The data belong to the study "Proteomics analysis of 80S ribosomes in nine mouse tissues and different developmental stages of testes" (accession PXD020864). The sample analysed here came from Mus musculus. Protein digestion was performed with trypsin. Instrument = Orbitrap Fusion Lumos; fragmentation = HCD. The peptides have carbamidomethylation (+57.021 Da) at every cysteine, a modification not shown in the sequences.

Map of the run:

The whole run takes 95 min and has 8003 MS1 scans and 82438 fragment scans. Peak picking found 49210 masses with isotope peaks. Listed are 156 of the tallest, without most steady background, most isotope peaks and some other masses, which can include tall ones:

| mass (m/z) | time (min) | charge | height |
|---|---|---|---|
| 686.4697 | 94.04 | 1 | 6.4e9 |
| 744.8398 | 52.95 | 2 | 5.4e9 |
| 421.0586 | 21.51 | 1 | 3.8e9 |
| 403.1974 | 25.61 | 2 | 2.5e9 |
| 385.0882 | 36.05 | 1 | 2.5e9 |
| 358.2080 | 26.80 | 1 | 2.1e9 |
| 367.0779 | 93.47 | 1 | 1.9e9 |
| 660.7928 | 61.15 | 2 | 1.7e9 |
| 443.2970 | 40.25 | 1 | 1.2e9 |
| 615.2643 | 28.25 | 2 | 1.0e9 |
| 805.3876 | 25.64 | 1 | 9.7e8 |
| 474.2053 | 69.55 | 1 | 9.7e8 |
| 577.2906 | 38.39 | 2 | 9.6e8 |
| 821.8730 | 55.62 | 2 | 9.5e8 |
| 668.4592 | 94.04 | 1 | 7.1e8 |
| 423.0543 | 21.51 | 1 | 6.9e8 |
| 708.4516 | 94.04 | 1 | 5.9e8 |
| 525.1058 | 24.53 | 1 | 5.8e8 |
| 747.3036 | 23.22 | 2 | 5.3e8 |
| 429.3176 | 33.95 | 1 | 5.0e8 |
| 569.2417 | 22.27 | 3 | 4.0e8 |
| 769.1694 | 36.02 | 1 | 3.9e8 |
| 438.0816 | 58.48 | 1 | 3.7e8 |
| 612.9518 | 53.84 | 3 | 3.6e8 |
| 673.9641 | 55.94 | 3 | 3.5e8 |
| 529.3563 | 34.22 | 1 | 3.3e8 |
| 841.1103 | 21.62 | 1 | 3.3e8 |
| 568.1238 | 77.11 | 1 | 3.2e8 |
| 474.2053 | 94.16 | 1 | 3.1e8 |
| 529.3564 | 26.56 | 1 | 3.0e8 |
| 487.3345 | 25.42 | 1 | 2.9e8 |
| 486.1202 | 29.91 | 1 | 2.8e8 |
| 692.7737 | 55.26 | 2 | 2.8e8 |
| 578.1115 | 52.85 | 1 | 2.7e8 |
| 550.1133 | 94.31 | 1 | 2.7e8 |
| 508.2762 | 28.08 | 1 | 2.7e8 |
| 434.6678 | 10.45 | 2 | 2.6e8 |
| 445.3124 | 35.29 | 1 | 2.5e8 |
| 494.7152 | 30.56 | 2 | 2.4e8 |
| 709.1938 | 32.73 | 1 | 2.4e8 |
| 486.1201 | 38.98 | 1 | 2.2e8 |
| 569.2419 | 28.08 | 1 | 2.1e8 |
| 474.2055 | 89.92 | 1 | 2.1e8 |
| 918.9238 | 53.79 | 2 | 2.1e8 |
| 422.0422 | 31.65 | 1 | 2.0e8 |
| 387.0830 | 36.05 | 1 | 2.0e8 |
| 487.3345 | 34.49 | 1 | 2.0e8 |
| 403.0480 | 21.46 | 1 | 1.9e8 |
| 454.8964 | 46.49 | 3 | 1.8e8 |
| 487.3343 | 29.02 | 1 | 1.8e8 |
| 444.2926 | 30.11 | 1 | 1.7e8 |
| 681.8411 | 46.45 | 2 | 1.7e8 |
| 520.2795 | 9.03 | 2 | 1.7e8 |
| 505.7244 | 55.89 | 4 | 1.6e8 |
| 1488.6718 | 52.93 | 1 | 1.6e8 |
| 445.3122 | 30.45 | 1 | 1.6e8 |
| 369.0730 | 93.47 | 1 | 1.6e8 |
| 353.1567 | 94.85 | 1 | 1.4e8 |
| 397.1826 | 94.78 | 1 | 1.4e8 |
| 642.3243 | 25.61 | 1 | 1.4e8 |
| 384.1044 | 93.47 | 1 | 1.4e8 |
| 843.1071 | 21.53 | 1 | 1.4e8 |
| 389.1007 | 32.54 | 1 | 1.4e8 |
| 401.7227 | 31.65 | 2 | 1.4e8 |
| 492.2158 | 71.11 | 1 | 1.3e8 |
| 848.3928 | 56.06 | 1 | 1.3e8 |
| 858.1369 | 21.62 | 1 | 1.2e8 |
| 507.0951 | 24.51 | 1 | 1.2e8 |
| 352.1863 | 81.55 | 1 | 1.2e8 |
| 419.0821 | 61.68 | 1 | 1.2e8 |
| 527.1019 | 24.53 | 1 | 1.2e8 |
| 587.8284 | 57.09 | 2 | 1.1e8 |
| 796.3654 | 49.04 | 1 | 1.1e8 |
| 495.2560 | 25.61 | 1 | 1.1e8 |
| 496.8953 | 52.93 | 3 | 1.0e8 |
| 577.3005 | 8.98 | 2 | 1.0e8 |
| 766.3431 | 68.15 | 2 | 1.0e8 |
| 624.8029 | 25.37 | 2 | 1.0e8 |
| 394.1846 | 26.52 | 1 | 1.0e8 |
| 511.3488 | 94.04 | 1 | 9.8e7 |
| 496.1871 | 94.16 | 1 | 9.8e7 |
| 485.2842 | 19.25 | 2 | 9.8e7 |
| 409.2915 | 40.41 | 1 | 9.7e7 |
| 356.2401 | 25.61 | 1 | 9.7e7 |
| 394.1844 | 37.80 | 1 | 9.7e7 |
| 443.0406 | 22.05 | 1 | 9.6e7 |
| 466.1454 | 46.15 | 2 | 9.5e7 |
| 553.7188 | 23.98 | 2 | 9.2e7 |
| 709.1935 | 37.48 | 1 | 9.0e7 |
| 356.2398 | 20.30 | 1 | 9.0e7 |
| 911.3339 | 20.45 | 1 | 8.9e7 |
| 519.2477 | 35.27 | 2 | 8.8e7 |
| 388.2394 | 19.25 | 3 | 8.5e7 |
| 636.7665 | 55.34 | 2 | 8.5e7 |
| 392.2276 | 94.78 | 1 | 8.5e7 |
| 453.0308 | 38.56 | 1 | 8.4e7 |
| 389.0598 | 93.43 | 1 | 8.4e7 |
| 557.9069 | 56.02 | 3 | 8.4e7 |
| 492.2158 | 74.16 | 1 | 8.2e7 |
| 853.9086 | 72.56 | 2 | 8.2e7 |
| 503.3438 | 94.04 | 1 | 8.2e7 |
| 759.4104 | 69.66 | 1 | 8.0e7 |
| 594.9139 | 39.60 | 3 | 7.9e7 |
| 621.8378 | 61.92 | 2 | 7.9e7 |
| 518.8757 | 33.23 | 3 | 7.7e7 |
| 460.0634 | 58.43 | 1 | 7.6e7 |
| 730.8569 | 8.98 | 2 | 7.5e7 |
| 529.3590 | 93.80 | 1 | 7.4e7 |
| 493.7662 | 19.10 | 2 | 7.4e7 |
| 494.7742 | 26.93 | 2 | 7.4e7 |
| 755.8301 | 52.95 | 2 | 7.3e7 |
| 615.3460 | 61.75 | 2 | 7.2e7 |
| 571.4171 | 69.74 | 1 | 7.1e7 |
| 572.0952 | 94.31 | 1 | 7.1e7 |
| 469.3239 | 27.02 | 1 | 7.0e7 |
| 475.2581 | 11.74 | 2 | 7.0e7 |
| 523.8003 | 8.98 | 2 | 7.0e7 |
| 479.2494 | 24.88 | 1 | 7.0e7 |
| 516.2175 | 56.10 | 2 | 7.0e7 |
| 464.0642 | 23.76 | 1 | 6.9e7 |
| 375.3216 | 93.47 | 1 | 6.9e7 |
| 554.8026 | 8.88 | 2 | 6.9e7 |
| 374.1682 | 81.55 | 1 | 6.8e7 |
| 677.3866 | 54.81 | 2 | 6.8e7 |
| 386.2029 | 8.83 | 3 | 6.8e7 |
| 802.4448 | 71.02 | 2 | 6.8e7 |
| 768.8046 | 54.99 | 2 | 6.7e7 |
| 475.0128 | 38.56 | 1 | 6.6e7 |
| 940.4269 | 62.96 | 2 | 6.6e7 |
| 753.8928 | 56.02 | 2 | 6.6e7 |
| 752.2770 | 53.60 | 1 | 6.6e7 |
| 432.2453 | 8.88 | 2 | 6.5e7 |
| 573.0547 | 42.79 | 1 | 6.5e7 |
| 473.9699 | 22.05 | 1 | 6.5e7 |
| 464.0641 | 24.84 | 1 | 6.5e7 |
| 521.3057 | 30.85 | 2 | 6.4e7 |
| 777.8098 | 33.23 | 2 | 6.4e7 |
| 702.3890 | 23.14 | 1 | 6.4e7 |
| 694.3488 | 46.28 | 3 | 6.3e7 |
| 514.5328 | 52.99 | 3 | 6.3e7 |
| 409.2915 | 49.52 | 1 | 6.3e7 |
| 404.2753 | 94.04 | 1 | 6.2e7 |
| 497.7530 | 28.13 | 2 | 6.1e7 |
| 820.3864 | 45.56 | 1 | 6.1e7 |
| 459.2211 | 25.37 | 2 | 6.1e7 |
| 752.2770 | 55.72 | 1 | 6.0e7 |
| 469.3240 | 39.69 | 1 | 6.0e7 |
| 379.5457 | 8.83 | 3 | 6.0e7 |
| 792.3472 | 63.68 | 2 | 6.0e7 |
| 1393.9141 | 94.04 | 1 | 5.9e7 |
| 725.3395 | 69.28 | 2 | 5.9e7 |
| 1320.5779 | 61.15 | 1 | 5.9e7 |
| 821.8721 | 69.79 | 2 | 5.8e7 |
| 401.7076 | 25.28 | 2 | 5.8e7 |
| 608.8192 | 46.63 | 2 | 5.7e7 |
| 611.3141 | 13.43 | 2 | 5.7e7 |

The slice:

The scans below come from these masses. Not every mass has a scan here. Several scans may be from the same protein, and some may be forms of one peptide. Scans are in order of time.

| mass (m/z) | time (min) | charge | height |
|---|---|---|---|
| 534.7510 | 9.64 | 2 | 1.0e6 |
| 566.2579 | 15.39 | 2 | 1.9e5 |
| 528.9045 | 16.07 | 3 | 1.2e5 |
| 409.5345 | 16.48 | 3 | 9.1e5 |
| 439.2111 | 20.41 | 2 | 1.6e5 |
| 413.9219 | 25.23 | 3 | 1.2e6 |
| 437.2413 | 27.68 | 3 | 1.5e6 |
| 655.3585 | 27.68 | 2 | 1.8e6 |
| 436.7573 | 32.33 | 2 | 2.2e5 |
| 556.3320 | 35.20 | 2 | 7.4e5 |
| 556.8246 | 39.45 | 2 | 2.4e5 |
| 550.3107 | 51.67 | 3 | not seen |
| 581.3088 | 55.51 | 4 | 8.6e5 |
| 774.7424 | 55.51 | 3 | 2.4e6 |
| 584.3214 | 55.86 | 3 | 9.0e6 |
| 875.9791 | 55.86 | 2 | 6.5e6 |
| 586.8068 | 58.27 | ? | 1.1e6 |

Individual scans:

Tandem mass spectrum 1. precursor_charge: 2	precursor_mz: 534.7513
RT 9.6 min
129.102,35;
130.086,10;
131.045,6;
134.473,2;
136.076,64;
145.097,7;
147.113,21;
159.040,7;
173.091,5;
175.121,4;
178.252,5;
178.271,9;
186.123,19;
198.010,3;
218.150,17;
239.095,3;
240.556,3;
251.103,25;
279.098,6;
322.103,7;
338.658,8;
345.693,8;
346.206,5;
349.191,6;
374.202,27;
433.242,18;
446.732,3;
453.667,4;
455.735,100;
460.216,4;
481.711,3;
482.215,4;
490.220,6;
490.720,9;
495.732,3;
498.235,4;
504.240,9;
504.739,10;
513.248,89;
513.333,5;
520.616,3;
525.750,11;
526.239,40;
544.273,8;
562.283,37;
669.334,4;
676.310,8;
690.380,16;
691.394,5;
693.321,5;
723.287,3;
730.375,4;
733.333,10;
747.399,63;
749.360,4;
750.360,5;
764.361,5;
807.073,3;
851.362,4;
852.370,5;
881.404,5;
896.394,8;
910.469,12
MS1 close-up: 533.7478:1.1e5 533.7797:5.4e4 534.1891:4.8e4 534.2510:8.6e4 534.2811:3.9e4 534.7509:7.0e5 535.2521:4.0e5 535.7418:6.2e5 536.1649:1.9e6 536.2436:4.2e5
Interpretation: [Carbamyl]-DYGKESQAK (prob. 0.85)
Peaks accounted for: 455.735 = y8^2 | 136.076 = imm(Y) | 747.399 = y7 | 526.239 = parent-NH3^2 | 562.283 = y5 | 129.102 = y1-H2O | 374.202 = y7^2 | 147.113 = y1 | 186.123 = int(GK) | 433.242 = y4 | 218.150 = y2 | 690.380 = y6 | 910.469 = y8 | 525.750 = parent-H2O^2 | 130.086 = y1-NH3 | 544.273 = y5-H2O | 345.693 = y6^2 | 322.103 = b2 | 159.040 = b1 | 131.045 = a1 | 346.206 = y3 | 730.375 = y7-NH3 | 851.362 = b7 | 446.732 = y8-H2O^2 | 723.287 = b6

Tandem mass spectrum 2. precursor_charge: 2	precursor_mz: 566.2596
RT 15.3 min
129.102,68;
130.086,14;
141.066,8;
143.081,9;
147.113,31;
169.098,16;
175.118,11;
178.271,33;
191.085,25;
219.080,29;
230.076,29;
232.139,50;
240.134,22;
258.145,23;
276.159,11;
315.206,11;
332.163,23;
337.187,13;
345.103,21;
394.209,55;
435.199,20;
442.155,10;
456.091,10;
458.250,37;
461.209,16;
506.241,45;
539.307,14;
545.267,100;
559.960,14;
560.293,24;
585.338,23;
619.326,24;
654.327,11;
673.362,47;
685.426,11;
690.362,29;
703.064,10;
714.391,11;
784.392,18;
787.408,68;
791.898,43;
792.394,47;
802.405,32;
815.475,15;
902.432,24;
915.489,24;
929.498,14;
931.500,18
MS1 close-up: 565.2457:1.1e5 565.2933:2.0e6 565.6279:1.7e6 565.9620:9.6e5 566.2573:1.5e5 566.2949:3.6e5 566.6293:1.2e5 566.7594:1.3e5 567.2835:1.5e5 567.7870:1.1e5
Interpretation: GGDDPAIACQK (prob. 0.99)
Peaks accounted for: 787.408 = y7 | 129.102 = y1-H2O | 394.209 = y7^2 | 506.241 = y4 | 147.113 = y1 | 690.362 = y6 | 230.076 = b3 | 902.432 = y8 | 619.326 = y5 | 258.145 = y2-NH3 | 345.103 = b4 | 435.199 = y3 | 130.086 = y1-NH3 | 442.155 = b5

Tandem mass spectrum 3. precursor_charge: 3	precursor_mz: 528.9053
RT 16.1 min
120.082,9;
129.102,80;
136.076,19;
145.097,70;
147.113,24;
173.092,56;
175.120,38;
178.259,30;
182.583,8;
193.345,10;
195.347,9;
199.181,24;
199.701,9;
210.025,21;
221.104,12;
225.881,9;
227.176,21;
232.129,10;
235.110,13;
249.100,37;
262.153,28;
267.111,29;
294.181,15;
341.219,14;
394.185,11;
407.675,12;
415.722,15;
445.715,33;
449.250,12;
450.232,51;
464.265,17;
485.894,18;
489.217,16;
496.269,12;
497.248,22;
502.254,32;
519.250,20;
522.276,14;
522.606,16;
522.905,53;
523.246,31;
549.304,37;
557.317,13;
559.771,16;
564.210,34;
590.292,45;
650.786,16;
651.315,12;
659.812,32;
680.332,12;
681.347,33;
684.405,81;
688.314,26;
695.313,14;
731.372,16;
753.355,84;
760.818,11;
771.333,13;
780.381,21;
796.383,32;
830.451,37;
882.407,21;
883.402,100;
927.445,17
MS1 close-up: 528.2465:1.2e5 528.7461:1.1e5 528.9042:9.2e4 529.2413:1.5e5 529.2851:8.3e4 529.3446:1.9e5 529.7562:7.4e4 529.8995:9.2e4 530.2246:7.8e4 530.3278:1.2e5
Interpretation: EHEADLHYAQESR (prob. 0.99)
Peaks accounted for: 753.355 = y6 | 522.905 = parent-H2O^3 | 590.292 = y5 | 175.120 = y1 | 249.100 = b2-H2O | 564.210 = b5-H2O | 445.715 = y7^2 | 659.812 = y11^2 | 502.254 = y8^2 | 267.111 = b2 | 262.153 = y2 | 519.250 = y4 | 136.076 = imm(Y) | 485.894 = y12^3 | 489.217 = b8-H2O^2 | 559.771 = y9^2 | 695.313 = b6 | 407.675 = b7-H2O^2

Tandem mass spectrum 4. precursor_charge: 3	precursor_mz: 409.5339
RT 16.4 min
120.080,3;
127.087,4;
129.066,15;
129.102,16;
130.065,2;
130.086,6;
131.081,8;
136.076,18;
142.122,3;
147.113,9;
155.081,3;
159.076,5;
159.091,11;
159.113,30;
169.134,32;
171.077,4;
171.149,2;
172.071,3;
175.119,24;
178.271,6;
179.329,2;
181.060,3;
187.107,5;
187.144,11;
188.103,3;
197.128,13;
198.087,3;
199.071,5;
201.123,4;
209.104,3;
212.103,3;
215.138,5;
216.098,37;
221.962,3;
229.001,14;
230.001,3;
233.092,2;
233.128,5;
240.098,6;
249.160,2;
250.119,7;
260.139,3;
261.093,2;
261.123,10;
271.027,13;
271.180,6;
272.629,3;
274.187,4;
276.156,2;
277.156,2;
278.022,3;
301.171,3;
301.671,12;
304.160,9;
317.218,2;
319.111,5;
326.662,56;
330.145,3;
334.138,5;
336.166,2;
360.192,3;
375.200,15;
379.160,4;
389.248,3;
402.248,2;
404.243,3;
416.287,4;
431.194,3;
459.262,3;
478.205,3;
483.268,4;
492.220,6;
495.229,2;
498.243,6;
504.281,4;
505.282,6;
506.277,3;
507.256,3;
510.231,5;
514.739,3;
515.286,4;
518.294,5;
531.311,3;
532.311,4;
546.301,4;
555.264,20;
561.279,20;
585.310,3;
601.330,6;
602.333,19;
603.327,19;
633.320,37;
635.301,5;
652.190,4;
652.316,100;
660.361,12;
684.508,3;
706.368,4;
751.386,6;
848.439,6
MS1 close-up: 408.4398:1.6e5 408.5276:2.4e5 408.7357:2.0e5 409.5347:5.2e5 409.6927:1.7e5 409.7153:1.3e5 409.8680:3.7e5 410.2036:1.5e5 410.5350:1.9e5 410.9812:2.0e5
Interpretation: TNYPVPGGHER (prob. 0.99)
Peaks accounted for: 652.316 = y6 | 326.662 = y6^2 | 216.098 = b2 | 175.119 = y1 | 555.264 = y5 | 136.076 = imm(Y) | 304.160 = y2 | 751.386 = y7 | 498.243 = y4 | 848.439 = y8 | 199.071 = b2-NH3 | 379.160 = b3 | 188.103 = a2 | 478.205 = int(PGGHE) | 360.192 = int(YPV) | 198.087 = b2-H2O | 212.103 = int(PGG)

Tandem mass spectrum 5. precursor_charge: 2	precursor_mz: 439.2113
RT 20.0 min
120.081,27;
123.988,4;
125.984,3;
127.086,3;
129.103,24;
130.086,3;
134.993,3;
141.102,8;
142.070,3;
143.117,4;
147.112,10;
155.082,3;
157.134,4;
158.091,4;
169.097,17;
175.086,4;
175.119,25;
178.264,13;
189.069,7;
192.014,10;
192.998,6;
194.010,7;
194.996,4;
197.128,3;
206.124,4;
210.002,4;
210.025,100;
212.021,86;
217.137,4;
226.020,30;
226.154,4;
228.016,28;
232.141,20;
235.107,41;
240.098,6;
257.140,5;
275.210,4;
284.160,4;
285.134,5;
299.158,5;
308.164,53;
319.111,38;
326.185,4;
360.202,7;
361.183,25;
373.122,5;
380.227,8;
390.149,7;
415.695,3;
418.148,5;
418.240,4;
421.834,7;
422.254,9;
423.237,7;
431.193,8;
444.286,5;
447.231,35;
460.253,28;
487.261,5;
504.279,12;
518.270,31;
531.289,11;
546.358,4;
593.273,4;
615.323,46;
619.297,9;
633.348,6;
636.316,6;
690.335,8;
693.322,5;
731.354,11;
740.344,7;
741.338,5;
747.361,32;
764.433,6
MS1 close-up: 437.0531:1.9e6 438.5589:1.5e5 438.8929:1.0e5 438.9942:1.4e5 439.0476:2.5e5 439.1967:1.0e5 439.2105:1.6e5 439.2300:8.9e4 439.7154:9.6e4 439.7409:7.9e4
Interpretation: DFPASGAGR (prob. 0.99)
Peaks accounted for: 308.164 = y7^2 | 615.323 = y7 | 235.107 = a2 | 447.231 = y5 | 518.270 = y6 | 120.081 = imm(F) | 175.119 = y1 | 232.141 = y2 | 431.193 = b4 | 360.202 = y4 | 299.158 = y7-H2O^2 | 158.091 = y1-NH3

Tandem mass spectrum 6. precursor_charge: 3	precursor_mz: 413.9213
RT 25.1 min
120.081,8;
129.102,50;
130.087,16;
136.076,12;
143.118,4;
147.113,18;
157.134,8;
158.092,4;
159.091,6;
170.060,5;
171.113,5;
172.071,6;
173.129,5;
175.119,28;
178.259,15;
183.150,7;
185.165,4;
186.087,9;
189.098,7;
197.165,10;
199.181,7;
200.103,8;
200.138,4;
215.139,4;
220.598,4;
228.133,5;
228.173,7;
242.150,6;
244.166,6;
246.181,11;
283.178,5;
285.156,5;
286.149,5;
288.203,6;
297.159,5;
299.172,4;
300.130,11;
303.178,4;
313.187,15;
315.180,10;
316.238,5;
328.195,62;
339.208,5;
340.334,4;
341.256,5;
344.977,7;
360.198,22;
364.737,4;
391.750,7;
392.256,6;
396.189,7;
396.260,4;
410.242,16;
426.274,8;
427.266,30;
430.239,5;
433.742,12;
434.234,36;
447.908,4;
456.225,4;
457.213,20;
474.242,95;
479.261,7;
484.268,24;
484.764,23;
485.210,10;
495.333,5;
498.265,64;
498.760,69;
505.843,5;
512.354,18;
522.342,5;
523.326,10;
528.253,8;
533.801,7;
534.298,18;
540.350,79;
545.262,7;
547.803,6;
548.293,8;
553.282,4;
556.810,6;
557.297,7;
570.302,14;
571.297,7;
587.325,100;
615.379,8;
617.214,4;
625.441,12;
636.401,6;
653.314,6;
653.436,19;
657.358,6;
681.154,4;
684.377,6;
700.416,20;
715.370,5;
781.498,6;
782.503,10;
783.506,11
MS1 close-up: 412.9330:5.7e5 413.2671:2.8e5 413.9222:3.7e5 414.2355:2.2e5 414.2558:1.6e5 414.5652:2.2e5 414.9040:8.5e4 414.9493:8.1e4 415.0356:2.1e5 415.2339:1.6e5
Interpretation: KVAQILLNGQR (prob. 0.99)
Peaks accounted for: 587.325 = y5 | 474.242 = y4 | 540.350 = b5 | 427.266 = b4 | 175.119 = y1 | 360.198 = y3 | 457.213 = y4-NH3 | 700.416 = y6 | 653.436 = b6 | 512.354 = a5 | 410.242 = b4-NH3 | 313.187 = int(AQI) | 570.302 = y5-NH3 | 625.441 = a6 | 300.130 = int(NGQ) | 523.326 = b5-NH3 | 426.274 = int(AQIL) | 228.173 = b2 | 636.401 = b6-NH3 | 285.156 = int(LNG) | 286.149 = y2-NH3 | 522.342 = b5-H2O | 303.178 = y2 | 299.172 = int(VAQ) | 158.092 = y1-NH3

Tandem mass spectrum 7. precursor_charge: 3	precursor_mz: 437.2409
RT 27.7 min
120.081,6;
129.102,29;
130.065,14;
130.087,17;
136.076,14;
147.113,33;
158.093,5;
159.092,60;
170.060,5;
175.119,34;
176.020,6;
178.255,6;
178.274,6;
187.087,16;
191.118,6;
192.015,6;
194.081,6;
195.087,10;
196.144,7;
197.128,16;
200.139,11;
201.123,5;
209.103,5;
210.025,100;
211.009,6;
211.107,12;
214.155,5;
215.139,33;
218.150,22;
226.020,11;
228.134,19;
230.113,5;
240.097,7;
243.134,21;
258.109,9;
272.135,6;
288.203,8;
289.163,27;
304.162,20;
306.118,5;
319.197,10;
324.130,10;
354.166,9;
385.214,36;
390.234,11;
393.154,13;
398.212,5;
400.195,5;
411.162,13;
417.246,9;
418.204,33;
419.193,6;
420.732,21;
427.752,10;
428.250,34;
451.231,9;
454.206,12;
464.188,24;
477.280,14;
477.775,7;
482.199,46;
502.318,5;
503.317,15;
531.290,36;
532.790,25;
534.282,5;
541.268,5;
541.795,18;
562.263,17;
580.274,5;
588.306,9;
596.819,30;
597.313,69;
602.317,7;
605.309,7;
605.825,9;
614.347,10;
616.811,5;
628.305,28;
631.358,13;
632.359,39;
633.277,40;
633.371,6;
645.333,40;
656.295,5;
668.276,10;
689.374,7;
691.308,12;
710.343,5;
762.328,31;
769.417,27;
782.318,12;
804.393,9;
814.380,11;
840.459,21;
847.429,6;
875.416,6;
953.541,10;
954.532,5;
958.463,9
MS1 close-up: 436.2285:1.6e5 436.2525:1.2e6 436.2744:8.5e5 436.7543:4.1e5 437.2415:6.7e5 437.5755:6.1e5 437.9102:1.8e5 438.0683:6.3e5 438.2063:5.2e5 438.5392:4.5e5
Interpretation: VQELAHELATAK (prob. 0.99)
Peaks accounted for: 597.313 = y11-NH3^2 | 632.359 = y6 | 385.214 = y7^2 | 147.113 = y1 | 596.819 = y11-H2O^2 | 129.102 = y1-H2O | 769.417 = y7 | 532.790 = y10-H2O^2 | 218.150 = y2 | 840.459 = y8 | 420.732 = y8^2 | 228.134 = b2 | 541.795 = y10^2 | 130.087 = y1-NH3 | 503.317 = y5 | 477.280 = y9^2 | 211.107 = b2-NH3 | 390.234 = y4 | 200.139 = a2 | 319.197 = y3 | 953.541 = y9 | 614.347 = y6-H2O | 605.825 = y11^2 | 451.231 = int(ELAH) | 201.123 = y2-NH3
Looks chimeric with: HGESAWNLENR, 3+, precursor 438.20. Ions: 175.119 = y1 | 195.087 = b2 | 289.163 = y2 | 324.130 = b3 | 411.162 = b4 | 418.204 = y3 | 482.199 = b5 | 531.290 = y4 | 645.333 = y5 | 668.276 = b6 | 782.318 = b7

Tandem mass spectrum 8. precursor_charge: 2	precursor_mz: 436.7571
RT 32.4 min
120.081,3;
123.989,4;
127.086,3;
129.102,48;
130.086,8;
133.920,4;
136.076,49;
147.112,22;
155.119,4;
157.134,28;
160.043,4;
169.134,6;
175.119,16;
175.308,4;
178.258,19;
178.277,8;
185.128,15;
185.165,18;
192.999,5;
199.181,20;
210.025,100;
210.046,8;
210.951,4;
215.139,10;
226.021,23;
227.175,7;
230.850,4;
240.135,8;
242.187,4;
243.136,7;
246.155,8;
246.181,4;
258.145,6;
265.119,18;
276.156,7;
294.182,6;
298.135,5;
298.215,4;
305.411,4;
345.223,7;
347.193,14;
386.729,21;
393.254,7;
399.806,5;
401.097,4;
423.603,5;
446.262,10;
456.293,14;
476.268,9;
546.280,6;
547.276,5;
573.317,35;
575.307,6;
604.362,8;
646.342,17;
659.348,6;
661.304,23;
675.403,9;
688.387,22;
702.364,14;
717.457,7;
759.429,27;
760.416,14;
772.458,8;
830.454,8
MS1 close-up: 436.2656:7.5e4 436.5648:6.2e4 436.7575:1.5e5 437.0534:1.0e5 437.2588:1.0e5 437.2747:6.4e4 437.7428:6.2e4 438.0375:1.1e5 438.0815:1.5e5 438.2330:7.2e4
Interpretation: LALEVAEK (prob. 0.99)
Peaks accounted for: 129.102 = y1-H2O | 157.134 = a2 | 759.429 = y7 | 147.112 = y1 | 688.387 = y6 | 185.128 = b2 | 347.193 = y3 | 446.262 = y4 | 130.086 = y1-NH3 | 276.156 = y2 | 575.307 = y5 | 258.145 = y2-H2O | 298.215 = b3

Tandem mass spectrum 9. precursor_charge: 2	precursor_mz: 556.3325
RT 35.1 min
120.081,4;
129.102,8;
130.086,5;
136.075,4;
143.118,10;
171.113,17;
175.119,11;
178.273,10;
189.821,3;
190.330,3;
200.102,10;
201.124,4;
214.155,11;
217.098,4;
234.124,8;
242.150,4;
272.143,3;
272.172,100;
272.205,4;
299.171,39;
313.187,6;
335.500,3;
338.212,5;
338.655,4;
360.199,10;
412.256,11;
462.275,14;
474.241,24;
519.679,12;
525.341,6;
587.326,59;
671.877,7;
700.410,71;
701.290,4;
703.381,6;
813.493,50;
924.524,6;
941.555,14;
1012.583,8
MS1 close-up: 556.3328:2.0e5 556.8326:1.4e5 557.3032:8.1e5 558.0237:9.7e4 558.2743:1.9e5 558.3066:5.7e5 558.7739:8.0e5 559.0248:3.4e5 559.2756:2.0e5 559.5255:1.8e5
Relative to scan 6, this peptide measures about 128.09 Da lighter. Shared peaks include scan 6's y1, y3, y4, y5 and y6. Moved by the same mass: that scan's b4 to 299.171 (b3 here), b5 to 412.256 (b4 here), b6 to 525.341 (b5 here).
Interpretation: VAQILLNGQR (prob. 0.99)
Peaks accounted for: 700.410 = y6 | 587.326 = y5 | 813.493 = y7 | 299.171 = b3 | 474.241 = y4 | 171.113 = b2 | 941.555 = y8 | 175.119 = y1 | 412.256 = b4 | 214.155 = int(QI-CO) | 143.118 = a2 | 360.199 = y3 | 200.102 = int(AQ) | 1012.583 = y9 | 313.187 = int(AQI) | 924.524 = y8-NH3 | 525.341 = b5 | 242.150 = int(QI)

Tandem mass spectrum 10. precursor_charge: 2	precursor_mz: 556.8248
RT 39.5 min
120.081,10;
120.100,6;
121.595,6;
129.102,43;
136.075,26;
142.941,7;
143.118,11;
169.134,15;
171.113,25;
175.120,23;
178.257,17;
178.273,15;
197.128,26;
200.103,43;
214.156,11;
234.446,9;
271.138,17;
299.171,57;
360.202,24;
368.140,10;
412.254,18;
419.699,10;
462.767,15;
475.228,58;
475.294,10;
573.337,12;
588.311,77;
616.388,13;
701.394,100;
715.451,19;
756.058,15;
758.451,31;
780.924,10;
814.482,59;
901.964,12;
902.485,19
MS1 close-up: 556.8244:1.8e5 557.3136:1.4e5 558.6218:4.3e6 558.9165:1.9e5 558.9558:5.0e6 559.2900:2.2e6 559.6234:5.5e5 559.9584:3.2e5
Against scan 9, the neutral mass is about 0.98 Da heavier. Shared peaks include scan 9's b2, b3, b4, y1 and y3. Shifted by that mass: that scan's y4 to 475.228, y5 to 588.311, y6 to 701.394, y7 to 814.482.
Interpretation: VAQILLN[Deamidated]GQR (prob. 0.98)
Peaks accounted for: 701.394 = y6 | 588.311 = y5 | 814.482 = y7 | 475.228 = y4 | 299.171 = b3 | 200.103 = int(AQ) | 171.113 = b2 | 360.202 = y3 | 175.120 = y1 | 412.254 = b4 | 143.118 = a2

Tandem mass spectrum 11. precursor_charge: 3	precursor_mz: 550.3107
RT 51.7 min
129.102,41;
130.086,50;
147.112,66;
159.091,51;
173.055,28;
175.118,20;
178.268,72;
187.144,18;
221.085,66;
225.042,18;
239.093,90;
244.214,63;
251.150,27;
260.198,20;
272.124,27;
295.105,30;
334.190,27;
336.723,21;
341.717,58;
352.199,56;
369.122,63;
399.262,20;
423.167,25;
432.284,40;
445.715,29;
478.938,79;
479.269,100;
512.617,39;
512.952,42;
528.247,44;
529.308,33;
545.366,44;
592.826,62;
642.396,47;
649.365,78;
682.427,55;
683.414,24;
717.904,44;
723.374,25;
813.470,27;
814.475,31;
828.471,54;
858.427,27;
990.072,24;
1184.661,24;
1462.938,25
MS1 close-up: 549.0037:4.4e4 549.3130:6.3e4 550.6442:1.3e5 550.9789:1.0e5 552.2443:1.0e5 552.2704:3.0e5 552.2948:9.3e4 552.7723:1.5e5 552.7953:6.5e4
Interpretation: ITHLGNSLMHLTALK (prob. 0.99)
Peaks accounted for: 479.269 = y13^3 M+1 | 478.938 = y13^3 | 649.365 = y12^2 | 147.112 = y1 | 592.826 = y11^2 | 341.717 = y6^2 | 352.199 = b3 | 682.427 = y6 | 130.086 = y1-NH3 | 717.904 = y13^2 | 545.366 = y5 | 512.952 = y14^3 M+1 | 129.102 = y1-H2O | 432.284 = y4 | 512.617 = y14^3 | 813.470 = y7 | 334.190 = b3-H2O | 723.374 = b7 | 1184.661 = y11 | 260.198 = y2 | 399.262 = int(LTAL) | 187.144 = a2

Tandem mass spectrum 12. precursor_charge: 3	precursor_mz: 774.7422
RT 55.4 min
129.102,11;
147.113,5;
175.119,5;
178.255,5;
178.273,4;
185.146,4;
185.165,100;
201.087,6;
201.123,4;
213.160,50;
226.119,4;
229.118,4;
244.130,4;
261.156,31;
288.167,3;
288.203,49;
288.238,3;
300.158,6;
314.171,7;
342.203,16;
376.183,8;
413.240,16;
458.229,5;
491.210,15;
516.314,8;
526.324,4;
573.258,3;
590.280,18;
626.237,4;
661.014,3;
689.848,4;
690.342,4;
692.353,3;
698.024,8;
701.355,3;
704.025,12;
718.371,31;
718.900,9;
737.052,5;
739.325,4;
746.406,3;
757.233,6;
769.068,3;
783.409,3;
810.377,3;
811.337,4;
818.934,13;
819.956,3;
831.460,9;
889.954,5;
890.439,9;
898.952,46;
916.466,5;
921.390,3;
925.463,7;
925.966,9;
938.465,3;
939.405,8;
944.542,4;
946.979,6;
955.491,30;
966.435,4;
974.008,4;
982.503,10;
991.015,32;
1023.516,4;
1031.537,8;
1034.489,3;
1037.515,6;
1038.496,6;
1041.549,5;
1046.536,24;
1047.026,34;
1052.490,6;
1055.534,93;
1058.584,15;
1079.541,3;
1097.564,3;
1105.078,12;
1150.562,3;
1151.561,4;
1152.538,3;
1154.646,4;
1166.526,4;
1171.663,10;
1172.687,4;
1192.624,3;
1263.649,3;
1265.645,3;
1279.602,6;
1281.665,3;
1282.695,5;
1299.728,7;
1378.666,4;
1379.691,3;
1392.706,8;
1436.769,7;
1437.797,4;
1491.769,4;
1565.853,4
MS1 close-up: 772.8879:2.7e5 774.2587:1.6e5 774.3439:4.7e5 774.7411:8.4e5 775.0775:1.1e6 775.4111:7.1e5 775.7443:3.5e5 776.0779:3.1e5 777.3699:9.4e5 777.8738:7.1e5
Interpretation: LVEALCAEHQINLIKVDDNK (prob. 0.99)
Peaks accounted for: 185.165 = a2 | 1055.534 = y18^2 | 213.160 = b2 | 898.952 = y15^2 | 1047.026 = y18-NH3^2 | 991.015 = y17^2 | 261.156 = y2 | 718.371 = y6 | 955.491 = y16^2 | 1046.536 = y18-H2O^2 | 590.280 = y5 | 342.203 = b3 | 413.240 = b4 | 1058.584 = y9 | 491.210 = y4 | 818.934 = y14^2 | 1105.078 = y19^2 | 704.025 = y18^3 | 129.102 = y1-H2O | 1171.663 = y10 | 982.503 = y17-NH3^2 | 890.439 = y15-NH3^2 | 831.460 = y7 | 718.900 = y12^2 | 376.183 = y3 | 1031.537 = b18^2 | 1299.728 = y11 | 1436.769 = y12 | 314.171 = int(EAL) | 201.087 = int(EA) | 300.158 = int(VEA) | 946.979 = y16-NH3^2 | 458.229 = int(KVDD) | 147.113 = y1 | 1041.549 = y9-NH3 | 1282.695 = y11-NH3 | 737.052 = y19^3 | 889.954 = y15-H2O^2 | 944.542 = y8 | 244.130 = y2-NH3 | 201.123 = int(VE-CO) | 1491.769 = b13 | 1151.561 = b10 | 526.324 = b5 | 1565.853 = y13 | 229.118 = int(VE) | 1154.646 = y10-NH3 | 1378.666 = b12 | 689.848 = b12^2 | 974.008 = b17^2 | 769.068 = parent-NH3^3 | 661.014 = y17^3 | 1079.541 = b19-H2O^2 | 701.355 = y6-NH3 | 573.258 = y5-NH3 | 783.409 = y13^2

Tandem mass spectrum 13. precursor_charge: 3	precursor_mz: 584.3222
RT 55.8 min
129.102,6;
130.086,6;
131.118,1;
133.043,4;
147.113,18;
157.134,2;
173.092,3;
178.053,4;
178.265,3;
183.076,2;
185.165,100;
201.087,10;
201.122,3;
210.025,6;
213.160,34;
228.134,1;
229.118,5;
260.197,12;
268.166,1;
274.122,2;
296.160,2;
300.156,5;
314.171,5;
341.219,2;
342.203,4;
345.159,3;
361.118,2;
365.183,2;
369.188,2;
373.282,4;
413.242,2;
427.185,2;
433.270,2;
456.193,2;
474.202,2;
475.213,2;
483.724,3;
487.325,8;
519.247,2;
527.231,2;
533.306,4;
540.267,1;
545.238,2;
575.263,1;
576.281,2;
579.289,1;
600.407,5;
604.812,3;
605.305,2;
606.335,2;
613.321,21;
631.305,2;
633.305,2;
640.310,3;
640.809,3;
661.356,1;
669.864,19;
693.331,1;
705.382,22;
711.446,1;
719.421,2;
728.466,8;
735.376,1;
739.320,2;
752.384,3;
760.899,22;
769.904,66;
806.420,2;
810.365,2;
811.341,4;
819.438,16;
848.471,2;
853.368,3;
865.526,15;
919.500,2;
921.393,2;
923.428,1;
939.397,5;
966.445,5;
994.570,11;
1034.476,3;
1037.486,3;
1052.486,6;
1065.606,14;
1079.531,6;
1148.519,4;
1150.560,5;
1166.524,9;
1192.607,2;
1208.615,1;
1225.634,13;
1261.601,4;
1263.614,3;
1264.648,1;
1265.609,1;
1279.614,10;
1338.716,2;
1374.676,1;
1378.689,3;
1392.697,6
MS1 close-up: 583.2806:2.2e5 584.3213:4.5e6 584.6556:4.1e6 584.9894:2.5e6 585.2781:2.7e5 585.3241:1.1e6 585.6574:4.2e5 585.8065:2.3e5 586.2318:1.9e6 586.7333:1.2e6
Compared with scan 12, the neutral mass is about 571.26 Da lighter. Recurring here: scan 12's b2, b3, b4, b12 and y1. Moved by the same mass: that scan's y7 to 260.197 (y2 here), y8 to 373.282 (y3 here), y9 to 487.325 (y4 here), y10 to 600.407 (y5 here), y11 to 728.466 (y6 here).
Interpretation: LVEALCAEHQINLIK (prob. 0.99)
Peaks accounted for: 185.165 = a2 | 769.904 = y13^2 | 213.160 = b2 | 760.899 = y13-H2O^2 | 705.382 = y12^2 | 613.321 = y10^2 | 669.864 = y11^2 | 147.113 = y1 | 819.438 = y14^2 | 865.526 = y7 | 1065.606 = y9 | 1225.634 = y10 | 260.197 = y2 | 994.570 = y8 | 201.087 = int(EA) | 487.325 = y4 | 728.466 = y6 | 129.102 = y1-H2O | 130.086 = y1-NH3 | 229.118 = int(VE) | 300.156 = int(VEA) | 600.407 = y5 | 314.171 = int(EAL) | 342.203 = b3 | 533.306 = y9^2 | 133.043 = imm(C(cam)) | 373.282 = y3 | 173.092 = int(EA-CO) | 345.159 = int(ALC) | 604.812 = y10-NH3^2 | 201.122 = int(VE-CO) | 1378.689 = b12 | 1338.716 = y11 | 361.118 = int(CAE) | 433.270 = y7^2 | 413.242 = b4 | 183.076 = int(EA-H2O) | 296.160 = int(EAL-H2O) | 274.122 = int(LC) | 576.281 = b10^2 | 341.219 = int(INL) | 474.202 = int(EALC) | 711.446 = y6-NH3 | 228.134 = int(IN) | 661.356 = y11-NH3^2 | 1264.648 = b11 | 1208.615 = y10-NH3

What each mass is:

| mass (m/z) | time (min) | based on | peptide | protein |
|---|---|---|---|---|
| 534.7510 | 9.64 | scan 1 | [Carbamyl]-DYGKESQAK | Rps12 |
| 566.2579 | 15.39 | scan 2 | GGDDPAIACQK | Aga |
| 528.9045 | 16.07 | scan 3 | EHEADLHYAQESR | Cep72 |
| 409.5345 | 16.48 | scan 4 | TNYPVPGGHER | Nupr2 |
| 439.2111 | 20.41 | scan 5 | DFPASGAGR | Nupr2 |
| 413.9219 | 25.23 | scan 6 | KVAQILLNGQR | Nupr2 |
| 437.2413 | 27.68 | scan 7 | VQELAHELATAK | Pex14 |
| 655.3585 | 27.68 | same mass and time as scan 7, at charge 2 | VQELAHELATAK | Pex14 |
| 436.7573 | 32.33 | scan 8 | LALEVAEK | Trappc4 |
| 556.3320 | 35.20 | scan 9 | VAQILLNGQR | Nupr2 |
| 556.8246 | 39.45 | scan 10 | VAQILLN[Deamidated]GQR | Nupr2 |
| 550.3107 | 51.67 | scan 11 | ITHLGNSLMHLTALK | Cep72 |
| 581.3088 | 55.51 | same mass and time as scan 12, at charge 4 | LVEALCAEHQINLIKVDDNK | Rps12 |
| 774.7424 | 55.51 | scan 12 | LVEALCAEHQINLIKVDDNK | Rps12 |
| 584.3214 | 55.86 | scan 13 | LVEALCAEHQINLIK | Rps12 |
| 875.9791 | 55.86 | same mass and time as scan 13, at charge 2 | LVEALCAEHQINLIK | Rps12 |
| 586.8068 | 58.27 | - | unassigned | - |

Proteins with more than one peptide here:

- Scans 1, 12 and 13: 3 peptides of Small ribosomal subunit protein eS12 (Rps12, P63323). These scans cover residues 64-83 and 113-121 of its 132 residues.
- Scans 3 and 11: 2 peptides of Centrosomal protein of 72 kDa (Cep72, Q9D3R3). These scans cover residues 42-56 and 220-232 of its 646 residues.
- Scans 4, 5, 6, 9 and 10: 4 peptides of Nuclear protein 2 (Nupr2, Q497P3). These scans cover residues 44-52 and 65-86 of its 102 residues.